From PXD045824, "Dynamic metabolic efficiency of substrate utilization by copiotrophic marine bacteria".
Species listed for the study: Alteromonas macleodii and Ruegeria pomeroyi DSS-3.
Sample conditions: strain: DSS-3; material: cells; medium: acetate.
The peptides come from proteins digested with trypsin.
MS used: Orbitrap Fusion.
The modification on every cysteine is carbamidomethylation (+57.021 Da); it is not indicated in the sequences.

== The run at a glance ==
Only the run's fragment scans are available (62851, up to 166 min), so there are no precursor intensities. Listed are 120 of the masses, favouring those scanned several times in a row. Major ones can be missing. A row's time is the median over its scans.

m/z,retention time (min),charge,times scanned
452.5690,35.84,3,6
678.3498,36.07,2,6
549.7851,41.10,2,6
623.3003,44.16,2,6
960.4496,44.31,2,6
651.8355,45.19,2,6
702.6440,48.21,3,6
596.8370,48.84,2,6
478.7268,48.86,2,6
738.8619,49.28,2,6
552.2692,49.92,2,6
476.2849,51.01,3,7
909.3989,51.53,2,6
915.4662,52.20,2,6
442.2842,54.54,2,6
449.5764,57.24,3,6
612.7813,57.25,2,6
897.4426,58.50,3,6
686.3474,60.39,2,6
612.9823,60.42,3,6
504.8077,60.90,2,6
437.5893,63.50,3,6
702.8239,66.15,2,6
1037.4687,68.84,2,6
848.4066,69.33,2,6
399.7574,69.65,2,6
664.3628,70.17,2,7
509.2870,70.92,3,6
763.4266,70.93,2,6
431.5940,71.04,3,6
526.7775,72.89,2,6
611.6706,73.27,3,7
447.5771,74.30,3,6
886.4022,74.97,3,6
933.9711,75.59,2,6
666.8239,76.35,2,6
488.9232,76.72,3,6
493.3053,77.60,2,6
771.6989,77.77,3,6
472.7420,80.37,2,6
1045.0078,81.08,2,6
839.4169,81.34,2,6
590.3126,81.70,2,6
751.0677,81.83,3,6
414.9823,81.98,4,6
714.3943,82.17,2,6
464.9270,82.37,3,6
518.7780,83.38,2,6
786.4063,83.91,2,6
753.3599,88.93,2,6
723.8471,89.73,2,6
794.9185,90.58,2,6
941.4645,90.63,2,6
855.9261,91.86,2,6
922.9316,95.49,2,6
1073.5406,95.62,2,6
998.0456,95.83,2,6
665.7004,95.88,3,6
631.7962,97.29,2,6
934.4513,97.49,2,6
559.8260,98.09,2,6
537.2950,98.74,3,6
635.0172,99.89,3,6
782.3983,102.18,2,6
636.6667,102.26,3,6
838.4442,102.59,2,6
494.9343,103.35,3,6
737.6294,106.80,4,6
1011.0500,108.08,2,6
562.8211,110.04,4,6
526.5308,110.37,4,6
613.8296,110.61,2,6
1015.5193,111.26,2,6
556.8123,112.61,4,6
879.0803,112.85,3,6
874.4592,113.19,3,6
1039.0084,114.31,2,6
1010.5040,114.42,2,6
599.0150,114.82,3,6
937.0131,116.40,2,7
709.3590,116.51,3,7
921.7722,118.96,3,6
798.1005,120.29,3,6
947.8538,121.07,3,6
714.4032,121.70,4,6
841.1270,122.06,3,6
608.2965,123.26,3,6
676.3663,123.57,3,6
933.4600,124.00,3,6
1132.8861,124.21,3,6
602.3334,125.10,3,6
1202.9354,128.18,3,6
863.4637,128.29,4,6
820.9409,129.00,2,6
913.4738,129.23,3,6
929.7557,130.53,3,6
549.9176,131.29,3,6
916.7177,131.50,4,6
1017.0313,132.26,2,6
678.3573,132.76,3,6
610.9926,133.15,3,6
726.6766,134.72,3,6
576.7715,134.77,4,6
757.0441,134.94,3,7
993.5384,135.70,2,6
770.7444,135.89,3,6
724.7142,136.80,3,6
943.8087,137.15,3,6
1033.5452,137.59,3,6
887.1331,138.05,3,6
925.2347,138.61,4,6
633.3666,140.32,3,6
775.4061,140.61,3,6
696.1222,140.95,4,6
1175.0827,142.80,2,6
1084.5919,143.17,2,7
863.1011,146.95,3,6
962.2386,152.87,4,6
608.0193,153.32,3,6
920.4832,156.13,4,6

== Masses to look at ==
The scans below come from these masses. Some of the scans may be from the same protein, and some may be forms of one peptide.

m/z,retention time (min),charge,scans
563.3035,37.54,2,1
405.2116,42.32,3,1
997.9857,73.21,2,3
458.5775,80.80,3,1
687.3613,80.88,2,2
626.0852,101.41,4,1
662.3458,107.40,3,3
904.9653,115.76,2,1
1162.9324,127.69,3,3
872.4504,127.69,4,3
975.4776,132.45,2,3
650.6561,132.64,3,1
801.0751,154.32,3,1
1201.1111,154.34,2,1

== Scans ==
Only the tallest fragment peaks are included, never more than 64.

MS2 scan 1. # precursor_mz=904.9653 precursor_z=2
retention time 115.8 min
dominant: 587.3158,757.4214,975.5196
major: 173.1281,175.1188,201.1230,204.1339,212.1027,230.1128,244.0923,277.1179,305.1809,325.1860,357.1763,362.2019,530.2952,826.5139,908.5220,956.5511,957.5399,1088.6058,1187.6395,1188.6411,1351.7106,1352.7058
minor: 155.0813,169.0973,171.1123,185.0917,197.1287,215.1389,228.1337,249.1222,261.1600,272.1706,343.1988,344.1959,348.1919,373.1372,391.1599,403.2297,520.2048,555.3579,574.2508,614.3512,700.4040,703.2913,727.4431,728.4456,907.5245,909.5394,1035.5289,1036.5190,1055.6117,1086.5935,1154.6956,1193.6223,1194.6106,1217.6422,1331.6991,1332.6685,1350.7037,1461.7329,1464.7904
Proposed peptide: not identified

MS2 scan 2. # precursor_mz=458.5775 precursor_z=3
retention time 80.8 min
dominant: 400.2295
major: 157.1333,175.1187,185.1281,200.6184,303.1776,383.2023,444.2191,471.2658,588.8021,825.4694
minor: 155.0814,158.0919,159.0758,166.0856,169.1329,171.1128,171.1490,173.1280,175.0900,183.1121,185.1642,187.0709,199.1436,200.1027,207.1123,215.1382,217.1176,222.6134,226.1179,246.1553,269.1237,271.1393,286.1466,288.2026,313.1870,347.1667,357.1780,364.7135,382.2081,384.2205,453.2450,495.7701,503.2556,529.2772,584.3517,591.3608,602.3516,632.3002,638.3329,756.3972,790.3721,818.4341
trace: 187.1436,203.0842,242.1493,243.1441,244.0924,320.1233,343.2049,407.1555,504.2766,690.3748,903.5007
Proposed peptide: LAAGASFGDLAPGAR (high)
Assignments: 400.2295 -> y4; 175.1187 -> y1; 471.2658 -> y5; 200.6184 -> y4++; 383.2023 -> y4-NH3; 185.1281 -> b2; 157.1333 -> a2; 303.1776 -> y3; 584.3517 -> y6; 756.3972 -> y8; 158.0919 -> y1-NH3; 200.1027 -> internal AAG; 155.0814 -> internal PG; 453.2450 -> b6-H2O; 226.1179 -> internal APG; 271.1393 -> internal AAGA; 357.1780 -> internal GDLA; 790.3721 -> b9; 313.1870 -> b4; 384.2205 -> b5; 246.1553 -> y2; 159.0758 -> internal AS; 320.1233 -> internal FGD; 407.1555 -> internal SFGD

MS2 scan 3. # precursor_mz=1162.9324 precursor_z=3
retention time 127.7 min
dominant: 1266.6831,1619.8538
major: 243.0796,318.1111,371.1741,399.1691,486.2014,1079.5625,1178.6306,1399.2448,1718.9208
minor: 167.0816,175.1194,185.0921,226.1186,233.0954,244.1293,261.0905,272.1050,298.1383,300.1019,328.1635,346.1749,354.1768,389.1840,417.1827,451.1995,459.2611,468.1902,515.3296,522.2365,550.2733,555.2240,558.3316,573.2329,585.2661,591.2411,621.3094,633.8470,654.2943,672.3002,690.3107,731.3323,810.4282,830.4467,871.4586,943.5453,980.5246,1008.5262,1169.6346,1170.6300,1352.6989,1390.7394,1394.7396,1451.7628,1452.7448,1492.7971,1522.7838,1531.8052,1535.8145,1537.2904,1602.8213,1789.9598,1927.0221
Proposed peptide: EMGVSSVPTFIVANQHAVPGAQPPELWEQVIR (high)
Assignments: 1619.8538 -> y14; 1266.6831 -> y10; 1399.2448 -> y25++; 486.2014 -> b5-H2O; 399.1691 -> b4-H2O; 318.1111 -> b3; 1718.9208 -> y15; 243.0796 -> b2-H2O; 1789.9598 -> y16; 633.8470 -> y10++; 573.2329 -> b6-H2O; 300.1019 -> b3-H2O; 672.3002 -> b7-H2O; 233.0954 -> a2; 1535.8145 -> y28++; 389.1840 -> a4; 1170.6300 -> y9 M+1; 1169.6346 -> y9; 459.2611 -> internal PTFI; 1927.0221 -> y17; 1390.7394 -> y25-NH3++; 417.1827 -> b4; 810.4282 -> y14++; 175.1194 -> y1; 261.0905 -> b2; 354.1768 -> internal PGAQ; 1394.7396 -> y11; 346.1749 -> internal PTF; 515.3296 -> y4; 244.1293 -> internal GVS; 830.4467 -> y6; 226.1186 -> internal QP; 943.5453 -> y7; 1602.8213 -> y14-NH3; 558.3316 -> internal PTFIV; 1522.7838 -> y13; 690.3107 -> b7; 328.1635 -> internal PTF-H2O; 591.2411 -> b6

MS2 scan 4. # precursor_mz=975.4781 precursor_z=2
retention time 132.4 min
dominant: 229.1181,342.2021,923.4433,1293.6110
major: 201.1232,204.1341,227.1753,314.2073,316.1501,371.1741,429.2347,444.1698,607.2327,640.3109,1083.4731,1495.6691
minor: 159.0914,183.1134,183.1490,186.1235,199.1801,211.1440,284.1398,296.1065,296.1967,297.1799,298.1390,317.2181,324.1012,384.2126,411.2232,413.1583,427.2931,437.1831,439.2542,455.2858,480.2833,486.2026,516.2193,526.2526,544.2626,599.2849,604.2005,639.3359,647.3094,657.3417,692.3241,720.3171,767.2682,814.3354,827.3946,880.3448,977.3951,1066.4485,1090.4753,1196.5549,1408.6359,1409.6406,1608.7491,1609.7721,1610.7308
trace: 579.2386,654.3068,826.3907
Proposed peptide: LDILSDPICPWCYIGK (high)
Assignments: 342.2021 -> b3; 1293.6110 -> y10; 923.4433 -> y7; 229.1181 -> b2; 1083.4731 -> y8; 204.1341 -> y2; 1495.6691 -> y12; 444.1698 -> internal CPW; 640.3109 -> y5; 201.1232 -> a2; 371.1741 -> internal PIC; 314.2073 -> a3; 316.1501 -> internal LSD; 607.2327 -> internal PWCY; 429.2347 -> internal DILS; 227.1753 -> internal IL; 720.3171 -> internal PWCYI; 480.2833 -> y4; 183.1490 -> internal PI-CO; 317.2181 -> y3; 1409.6406 -> y11 M+1; 1408.6359 -> y11; 199.1801 -> internal IL-CO; 284.1398 -> internal PW; 427.2931 -> a4; 211.1440 -> internal PI; 455.2858 -> b4; 298.1390 -> internal LSD-H2O; 647.3094 -> y10++; 437.1831 -> internal CYI; 324.1012 -> internal CY; 1066.4485 -> y8-NH3; 1196.5549 -> y9; 657.3417 -> b6; 186.1235 -> y2-H2O; 604.2005 -> internal CPWC; 159.0914 -> imm(W); 1608.7491 -> y13; 296.1065 -> internal CY-CO; 814.3354 -> internal PICPWC; 486.2026 -> internal DPIC; 639.3359 -> b6-H2O; 654.3068 -> internal PICPW; 826.3907 -> y6

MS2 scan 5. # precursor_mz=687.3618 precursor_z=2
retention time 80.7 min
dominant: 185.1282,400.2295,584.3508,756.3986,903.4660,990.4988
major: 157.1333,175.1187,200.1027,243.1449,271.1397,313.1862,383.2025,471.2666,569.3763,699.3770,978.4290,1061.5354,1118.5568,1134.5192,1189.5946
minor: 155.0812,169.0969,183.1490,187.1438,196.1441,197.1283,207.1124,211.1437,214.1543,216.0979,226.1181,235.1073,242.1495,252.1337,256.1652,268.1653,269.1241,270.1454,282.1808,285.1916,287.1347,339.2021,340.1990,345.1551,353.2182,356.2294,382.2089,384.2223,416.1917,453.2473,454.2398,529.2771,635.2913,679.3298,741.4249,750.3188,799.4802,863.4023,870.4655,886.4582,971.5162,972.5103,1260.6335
The same neutral mass as scan 2, in a different charge state and at about the same time. Recurring here: scan 2's b2, b4, b5, y1, y4, y5, y6 and y8.
Proposed peptide: LAAGASFGDLAPGAR (high)
Assignments: 756.3986 -> y8; 990.4988 -> y10; 400.2295 -> y4; 584.3508 -> y6; 185.1282 -> b2; 1118.5568 -> y12; 471.2666 -> y5; 157.1333 -> a2; 1189.5946 -> y13; 383.2025 -> y4-NH3; 200.1027 -> internal AAG; 271.1397 -> internal AAGA; 1061.5354 -> y11; 175.1187 -> y1; 313.1862 -> b4; 699.3770 -> y7; 356.2294 -> a5; 339.2021 -> internal LAPG; 256.1652 -> b3; 285.1916 -> a4; 207.1124 -> internal SF-CO; 226.1181 -> internal APG; 155.0812 -> internal PG; 287.1347 -> internal AGAS; 1260.6335 -> y14; 384.2223 -> b5; 282.1808 -> internal LAP; 216.0979 -> internal GAS; 453.2473 -> b6-H2O; 169.0969 -> internal AP; 454.2398 -> y5-NH3; 235.1073 -> internal SF
Likely also present: QLGVDLDSVCGGR (2+), giving 242.1495 -> b2; 635.2913 -> y6; 750.3188 -> y7; 863.4023 -> y8; 978.4290 -> y9; 1134.5192 -> y11

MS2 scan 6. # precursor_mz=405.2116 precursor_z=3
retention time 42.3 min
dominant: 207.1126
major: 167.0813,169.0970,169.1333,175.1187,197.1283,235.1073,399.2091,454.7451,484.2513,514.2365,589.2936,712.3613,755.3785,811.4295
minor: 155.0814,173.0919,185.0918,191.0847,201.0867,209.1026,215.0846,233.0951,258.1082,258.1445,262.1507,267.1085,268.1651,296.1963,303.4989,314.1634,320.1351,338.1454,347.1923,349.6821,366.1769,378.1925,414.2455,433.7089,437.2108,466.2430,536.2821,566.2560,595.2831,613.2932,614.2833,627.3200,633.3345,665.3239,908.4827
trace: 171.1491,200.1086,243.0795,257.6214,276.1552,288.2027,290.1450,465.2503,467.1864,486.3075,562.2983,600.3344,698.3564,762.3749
Proposed peptide: AYAPVVEHAEK (high)
Assignments: 207.1126 -> a2; 712.3613 -> y6; 169.1333 -> internal PV-CO; 235.1073 -> b2; 454.7451 -> y8++; 811.4295 -> y7; 399.2091 -> precursor-H2O+++; 197.1283 -> internal PV; 484.2513 -> y4; 169.0970 -> internal AP; 613.2932 -> y5; 173.0919 -> internal AE-CO; 201.0867 -> internal AE; 347.1923 -> y3; 366.1769 -> internal VEH; 338.1454 -> internal EHA; 437.2108 -> internal VEHA; 209.1026 -> internal HA; 908.4827 -> y8; 267.1085 -> internal EH; 268.1651 -> internal APV; 303.4989 -> y8+++; 466.2430 -> y4-H2O; 595.2831 -> y5-H2O; 320.1351 -> internal EHA-H2O; 258.1445 -> y2-H2O; 633.3345 -> internal PVVEHA; 296.1963 -> internal PVV; 276.1552 -> y2; 467.1864 -> internal EHAE; 562.2983 -> internal PVVEH
Likely also present: EMAEGALDHSR (3+), giving 175.1187 -> y1; 262.1507 -> y2; 514.2365 -> y4; 627.3200 -> y5; 698.3564 -> y6; 755.3785 -> y7

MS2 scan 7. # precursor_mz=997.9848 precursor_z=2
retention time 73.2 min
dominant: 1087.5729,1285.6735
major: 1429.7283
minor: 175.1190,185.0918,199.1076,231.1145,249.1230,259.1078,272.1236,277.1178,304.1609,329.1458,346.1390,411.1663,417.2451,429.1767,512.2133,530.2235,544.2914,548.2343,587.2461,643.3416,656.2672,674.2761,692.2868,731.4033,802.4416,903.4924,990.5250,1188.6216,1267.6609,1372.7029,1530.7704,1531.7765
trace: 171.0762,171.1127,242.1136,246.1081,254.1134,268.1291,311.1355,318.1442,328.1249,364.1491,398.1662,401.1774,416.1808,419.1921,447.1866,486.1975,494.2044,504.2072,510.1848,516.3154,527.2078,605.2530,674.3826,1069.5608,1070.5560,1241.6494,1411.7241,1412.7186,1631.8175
Proposed peptide: EFSTTGSPTPSTAGGTVLER (high)
Assignments: 1285.6735 -> y13; 1087.5729 -> y11; 1429.7283 -> y15; 1372.7029 -> y14; 731.4033 -> y7; 1531.7765 -> y16 M+1; 249.1230 -> a2; 1530.7704 -> y16; 175.1190 -> y1; 802.4416 -> y8; 544.2914 -> y11++; 346.1390 -> b3-H2O; 1188.6216 -> y12; 277.1178 -> b2; 417.2451 -> y3; 185.0918 -> internal SP; 692.2868 -> b7-H2O; 903.4924 -> y9; 1267.6609 -> y13-H2O; 259.1078 -> b2-H2O; 990.5250 -> y10; 304.1609 -> y2; 548.2343 -> b5-H2O; 199.1076 -> internal PT; 643.3416 -> y13++; 447.1866 -> b4-H2O; 364.1491 -> b3; 1412.7186 -> y15-H2O M+1; 1411.7241 -> y15-H2O; 516.3154 -> y4; 171.1127 -> internal PT-CO; 246.1081 -> internal TGS; 674.3826 -> y6; 605.2530 -> b6-H2O; 242.1136 -> internal GSP; 1070.5560 -> y11-NH3; 1069.5608 -> y11-H2O; 1631.8175 -> y17

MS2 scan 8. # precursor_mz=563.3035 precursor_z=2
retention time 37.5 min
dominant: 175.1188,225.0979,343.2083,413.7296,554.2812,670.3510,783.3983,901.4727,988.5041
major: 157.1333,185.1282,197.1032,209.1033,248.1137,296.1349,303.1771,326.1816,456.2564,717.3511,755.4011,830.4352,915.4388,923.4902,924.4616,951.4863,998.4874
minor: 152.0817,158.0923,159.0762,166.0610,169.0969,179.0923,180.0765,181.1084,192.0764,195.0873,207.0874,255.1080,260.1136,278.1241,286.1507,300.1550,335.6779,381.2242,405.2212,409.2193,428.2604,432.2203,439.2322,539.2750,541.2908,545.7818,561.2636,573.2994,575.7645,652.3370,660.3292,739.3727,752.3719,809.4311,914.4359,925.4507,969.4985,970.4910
Proposed peptide: ALDRPTEPAR (high)
Assignments: 175.1188 -> y1; 670.3510 -> y6; 343.2083 -> y3; 413.7296 -> y7++; 783.3983 -> b7; 157.1333 -> a2; 456.2564 -> b4; 326.1816 -> y3-NH3; 923.4902 -> a9; 951.4863 -> b9; 755.4011 -> a7; 185.1282 -> b2; 158.0923 -> y1-NH3; 432.2203 -> b8-NH3++; 809.4311 -> y7-NH3; 335.6779 -> y6++; 428.2604 -> a4; 439.2322 -> b4-NH3; 169.0969 -> internal PA; 300.1550 -> b3; 652.3370 -> y6-H2O; 573.2994 -> y5
Likely also present: HSALGVEEQR (2+), giving 225.0979 -> b2; 296.1349 -> b3; 303.1771 -> y2; 409.2193 -> b4; 561.2636 -> y4; 660.3292 -> y5; 717.3511 -> y6; 830.4352 -> y7; 901.4727 -> y8; 988.5041 -> y9

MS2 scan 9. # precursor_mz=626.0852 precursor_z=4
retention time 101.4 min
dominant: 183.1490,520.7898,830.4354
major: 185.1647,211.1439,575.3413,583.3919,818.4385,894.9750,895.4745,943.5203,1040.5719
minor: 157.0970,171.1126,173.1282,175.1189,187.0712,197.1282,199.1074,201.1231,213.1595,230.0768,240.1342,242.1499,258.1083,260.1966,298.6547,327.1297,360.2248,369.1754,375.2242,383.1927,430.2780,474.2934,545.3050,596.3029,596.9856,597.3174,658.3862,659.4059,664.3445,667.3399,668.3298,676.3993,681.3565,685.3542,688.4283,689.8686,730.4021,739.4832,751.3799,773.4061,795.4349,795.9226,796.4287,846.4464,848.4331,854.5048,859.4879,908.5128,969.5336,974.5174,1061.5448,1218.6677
Proposed peptide: AGESIGVVPTMGALHDGHLSLVAAAK (fairly high)
Assignments: 895.4745 -> y18++ M+1; 894.9750 -> y18++; 597.3174 -> y18+++ M+1; 596.9856 -> y18+++; 796.4287 -> y16++ M+1; 201.1231 -> y2-NH3; 258.1083 -> b3; 327.1297 -> b4-H2O; 730.4021 -> y15++; 659.4059 -> y7; 846.4464 -> y17++; 795.9226 -> y16++; 360.2248 -> y4; 596.3029 -> b7-H2O; 1218.6677 -> y12

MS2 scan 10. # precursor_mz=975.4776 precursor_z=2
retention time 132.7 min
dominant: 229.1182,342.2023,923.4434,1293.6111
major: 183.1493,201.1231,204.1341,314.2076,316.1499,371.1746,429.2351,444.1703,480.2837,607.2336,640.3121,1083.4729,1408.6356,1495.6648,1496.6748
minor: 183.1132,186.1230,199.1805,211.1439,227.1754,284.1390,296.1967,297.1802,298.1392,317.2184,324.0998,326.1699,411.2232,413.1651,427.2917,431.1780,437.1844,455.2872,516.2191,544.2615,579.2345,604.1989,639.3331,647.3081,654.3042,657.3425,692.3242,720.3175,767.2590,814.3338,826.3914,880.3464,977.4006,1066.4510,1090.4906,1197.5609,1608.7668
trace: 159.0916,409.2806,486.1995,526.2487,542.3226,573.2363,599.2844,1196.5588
The same precursor as scan 4 and at about the same time. The peaks in common include that scan's y7, y8, y9, y10, y10++, y11, y12 and y13.
Proposed peptide: LDILSDPICPWCYIGK (high)
Assignments: 342.2023 -> b3; 1293.6111 -> y10; 923.4434 -> y7; 229.1182 -> b2; 1083.4729 -> y8; 204.1341 -> y2; 444.1703 -> internal CPW; 1496.6748 -> y12 M+1; 1495.6648 -> y12; 640.3121 -> y5; 201.1231 -> a2; 371.1746 -> internal PIC; 607.2336 -> internal PWCY; 314.2076 -> a3; 429.2351 -> internal DILS; 316.1499 -> internal LSD; 1408.6356 -> y11; 480.2837 -> y4; 183.1493 -> internal PI-CO; 199.1805 -> internal IL-CO; 227.1754 -> internal IL; 317.2184 -> y3; 720.3175 -> internal PWCYI; 211.1439 -> internal PI; 455.2872 -> b4; 427.2917 -> a4; 647.3081 -> y10++; 298.1392 -> internal LSD-H2O; 284.1390 -> internal PW; 639.3331 -> b6-H2O; 324.0998 -> internal CY; 1608.7668 -> y13; 826.3914 -> y6; 186.1230 -> y2-H2O; 814.3338 -> internal PICPWC; 326.1699 -> internal DPI; 437.1844 -> internal CYI; 1197.5609 -> y9 M+1; 1066.4510 -> y8-NH3; 657.3425 -> b6; 604.1989 -> internal CPWC; 654.3042 -> internal PICPW; 1196.5588 -> y9; 159.0916 -> imm(W); 486.1995 -> internal DPIC; 542.3226 -> b5

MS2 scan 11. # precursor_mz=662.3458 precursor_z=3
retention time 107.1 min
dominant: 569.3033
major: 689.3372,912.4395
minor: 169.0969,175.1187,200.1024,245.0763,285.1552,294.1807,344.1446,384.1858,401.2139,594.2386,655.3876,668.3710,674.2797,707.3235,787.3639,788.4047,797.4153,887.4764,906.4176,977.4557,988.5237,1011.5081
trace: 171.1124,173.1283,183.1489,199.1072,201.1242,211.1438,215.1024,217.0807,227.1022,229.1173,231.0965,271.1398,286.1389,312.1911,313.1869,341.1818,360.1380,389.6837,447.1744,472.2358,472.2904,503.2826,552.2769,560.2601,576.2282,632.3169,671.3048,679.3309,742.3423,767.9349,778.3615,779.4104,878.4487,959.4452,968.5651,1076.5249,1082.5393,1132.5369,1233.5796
Proposed peptide: MAQDLDIPITVVGCPTVR (high)
Assignments: 689.3372 -> y6; 788.4047 -> y7; 175.1187 -> y1; 988.5237 -> y9; 787.3639 -> b7; 674.2797 -> b6; 887.4764 -> y8; 632.3169 -> y5; 472.2904 -> y4
Likely also present: FSTEEIAQAVDEVPAPER (3+), giving 401.2139 -> y3; 569.3033 -> y5; 594.2386 -> b5; 668.3710 -> y6; 707.3235 -> b6; 778.3615 -> b7; 797.4153 -> y7; 906.4176 -> b8; 912.4395 -> y8; 977.4557 -> b9; 1011.5081 -> y9; 1076.5249 -> b10; 1082.5393 -> y10

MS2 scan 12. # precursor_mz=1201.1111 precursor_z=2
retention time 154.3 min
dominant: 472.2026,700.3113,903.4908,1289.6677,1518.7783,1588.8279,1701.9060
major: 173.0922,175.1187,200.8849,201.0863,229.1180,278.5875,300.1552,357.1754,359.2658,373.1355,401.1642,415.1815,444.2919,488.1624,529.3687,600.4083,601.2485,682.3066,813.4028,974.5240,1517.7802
Proposed peptide: DIGDAEVLADIADSIGMDAAVVLK (high)
Assignments: 1289.6677 -> y13; 1588.8279 -> y16; 903.4908 -> y9; 1701.9060 -> y17; 700.3113 -> b7; 472.2026 -> b5; 359.2658 -> y3; 1517.7802 -> y15; 601.2485 -> b6; 373.1355 -> internal GDAE; 813.4028 -> b8; 300.1552 -> internal AEV; 529.3687 -> y5; 201.0863 -> internal AE; 682.3066 -> b7-H2O; 173.0922 -> internal AE-CO; 401.1642 -> b4; 600.4083 -> y6; 357.1754 -> internal IGDA; 415.1815 -> internal DAEV; 229.1180 -> b2

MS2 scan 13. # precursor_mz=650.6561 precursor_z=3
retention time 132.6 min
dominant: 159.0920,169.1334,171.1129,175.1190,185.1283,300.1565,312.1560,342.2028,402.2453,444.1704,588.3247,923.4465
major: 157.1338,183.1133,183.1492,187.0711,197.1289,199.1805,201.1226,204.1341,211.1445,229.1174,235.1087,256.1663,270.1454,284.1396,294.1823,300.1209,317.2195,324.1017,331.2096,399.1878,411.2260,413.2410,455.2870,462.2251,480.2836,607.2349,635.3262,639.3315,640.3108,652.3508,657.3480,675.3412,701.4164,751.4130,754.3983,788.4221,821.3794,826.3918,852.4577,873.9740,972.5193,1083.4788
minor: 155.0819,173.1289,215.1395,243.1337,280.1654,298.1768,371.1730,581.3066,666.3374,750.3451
The same neutral mass as scan 4, at another charge and at about the same time. The peaks in common include scan 4's b6, y2, y3, y4, y5, y6, y7 and y8.
Proposed peptide: LDILSDPICPWCYIGK (high)
Assignments: 923.4465 -> y7; 342.2028 -> b3; 159.0920 -> imm(W); 444.1704 -> internal CPW; 640.3108 -> y5; 462.2251 -> y7++; 204.1341 -> y2; 229.1174 -> b2; 201.1226 -> a2; 480.2836 -> y4; 1083.4788 -> y8; 826.3918 -> y6; 607.2349 -> internal PWCY; 754.3983 -> b7; 657.3480 -> b6; 455.2870 -> b4; 639.3315 -> b6-H2O; 317.2195 -> y3; 300.1209 -> internal SDP; 371.1730 -> internal PIC

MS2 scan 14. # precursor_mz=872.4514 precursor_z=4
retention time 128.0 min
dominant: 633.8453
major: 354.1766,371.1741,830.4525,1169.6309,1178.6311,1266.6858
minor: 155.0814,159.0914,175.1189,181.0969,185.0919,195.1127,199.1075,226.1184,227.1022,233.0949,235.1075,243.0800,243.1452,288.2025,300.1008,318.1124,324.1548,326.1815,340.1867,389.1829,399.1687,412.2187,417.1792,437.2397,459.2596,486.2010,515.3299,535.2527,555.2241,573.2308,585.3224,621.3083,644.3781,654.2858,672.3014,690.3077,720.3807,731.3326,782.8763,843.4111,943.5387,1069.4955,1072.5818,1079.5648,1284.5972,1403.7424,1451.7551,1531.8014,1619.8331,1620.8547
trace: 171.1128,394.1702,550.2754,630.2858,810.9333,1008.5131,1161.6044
The same neutral mass as scan 3, at another charge and at about the same time. Recurring here: that scan's y1, y4, y6, y7, y9, y10, y10++ and y14.
Proposed peptide: EMGVSSVPTFIVANQHAVPGAQPPELWEQVIR (fairly high)
Assignments: 633.8453 -> y10++; 1266.6858 -> y10; 1169.6309 -> y9; 354.1766 -> internal PGAQ; 830.4525 -> y6; 226.1184 -> internal QP; 227.1022 -> internal PE; 399.1687 -> b4-H2O; 943.5387 -> y7; 486.2010 -> b5-H2O; 644.3781 -> y5; 585.3224 -> y9++; 199.1075 -> internal PT; 175.1189 -> y1; 324.1548 -> internal PPE; 515.3299 -> y4; 318.1124 -> b3; 1072.5818 -> y8; 672.3014 -> b7-H2O; 181.0969 -> internal PT-H2O; 155.0814 -> internal PG; 437.2397 -> internal PPEL; 243.0800 -> b2-H2O; 459.2596 -> internal PTFI; 233.0949 -> a2; 288.2025 -> y2; 573.2308 -> b6-H2O; 389.1829 -> a4; 417.1792 -> b4; 1619.8331 -> y14; 159.0914 -> imm(W); 690.3077 -> b7; 300.1008 -> b3-H2O; 195.1127 -> internal PP; 340.1867 -> internal PEL; 1161.6044 -> y21-NH3++; 171.1128 -> internal VA

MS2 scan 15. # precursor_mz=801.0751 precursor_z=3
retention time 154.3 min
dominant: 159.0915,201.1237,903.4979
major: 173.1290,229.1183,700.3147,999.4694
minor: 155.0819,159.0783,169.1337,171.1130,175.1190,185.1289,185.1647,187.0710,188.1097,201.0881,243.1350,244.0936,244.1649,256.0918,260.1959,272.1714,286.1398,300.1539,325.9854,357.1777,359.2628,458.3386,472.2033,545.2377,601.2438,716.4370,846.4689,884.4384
The same neutral mass as scan 12, in a different charge state and at about the same time. Recurring here: that scan's b2, b5, b6, b7, y3 and y9.
Proposed peptide: DIGDAEVLADIADSIGMDAAVVLK (high)
Assignments: 201.1237 -> a2; 903.4979 -> y9; 229.1183 -> b2; 700.3147 -> b7; 999.4694 -> b10; 185.1289 -> internal LA; 884.4384 -> b9; 260.1959 -> y2; 300.1539 -> internal AEV; 846.4689 -> y8; 601.2438 -> b6; 187.0710 -> internal DA; 458.3386 -> y4; 472.2033 -> b5; 357.1777 -> internal IGDA; 286.1398 -> b3; 359.2628 -> y3; 171.1130 -> internal IG; 159.0783 -> internal DA-CO; 201.0881 -> internal AE; 244.0936 -> internal GDA

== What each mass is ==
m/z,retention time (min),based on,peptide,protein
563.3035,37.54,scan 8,ALDRPTEPAR,panC
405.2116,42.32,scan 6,AYAPVVEHAEK,DSBA-like thioredoxin family protein (Q5LRQ5)
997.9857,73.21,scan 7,EFSTTGSPTPSTAGGTVLER,cpoB
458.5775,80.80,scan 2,LAAGASFGDLAPGAR,panC
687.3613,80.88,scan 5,LAAGASFGDLAPGAR,panC
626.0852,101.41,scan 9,AGESIGVVPTMGALHDGHLSLVAAAK,panC
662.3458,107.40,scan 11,MAQDLDIPITVVGCPTVR,panC
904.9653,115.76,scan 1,not assigned,-
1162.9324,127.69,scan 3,EMGVSSVPTFIVANQHAVPGAQPPELWEQVIR,DSBA-like thioredoxin family protein (Q5LRQ5)
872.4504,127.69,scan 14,EMGVSSVPTFIVANQHAVPGAQPPELWEQVIR,DSBA-like thioredoxin family protein (Q5LRQ5)
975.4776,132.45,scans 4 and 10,LDILSDPICPWCYIGK,DSBA-like thioredoxin family protein (Q5LRQ5)
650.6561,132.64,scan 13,LDILSDPICPWCYIGK,DSBA-like thioredoxin family protein (Q5LRQ5)
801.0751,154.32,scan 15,DIGDAEVLADIADSIGMDAAVVLK,DSBA-like thioredoxin family protein (Q5LRQ5)
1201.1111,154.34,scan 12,DIGDAEVLADIADSIGMDAAVVLK,DSBA-like thioredoxin family protein (Q5LRQ5)

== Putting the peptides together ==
- Scans 2, 5, 8, 9 and 11: 4 peptides of Pantothenate synthetase (panC, Q5LWR2). These scans cover residues 22-47, 162-179, 215-229 and 253-262 of its 285 residues.
- Scans 3, 4, 6, 10, 12, 13, 14 and 15: 4 peptides of DSBA-like thioredoxin family protein (SPO2070, Q5LRQ5). These scans cover residues 7-22, 74-84, 133-156 and 176-207 of its 218 residues.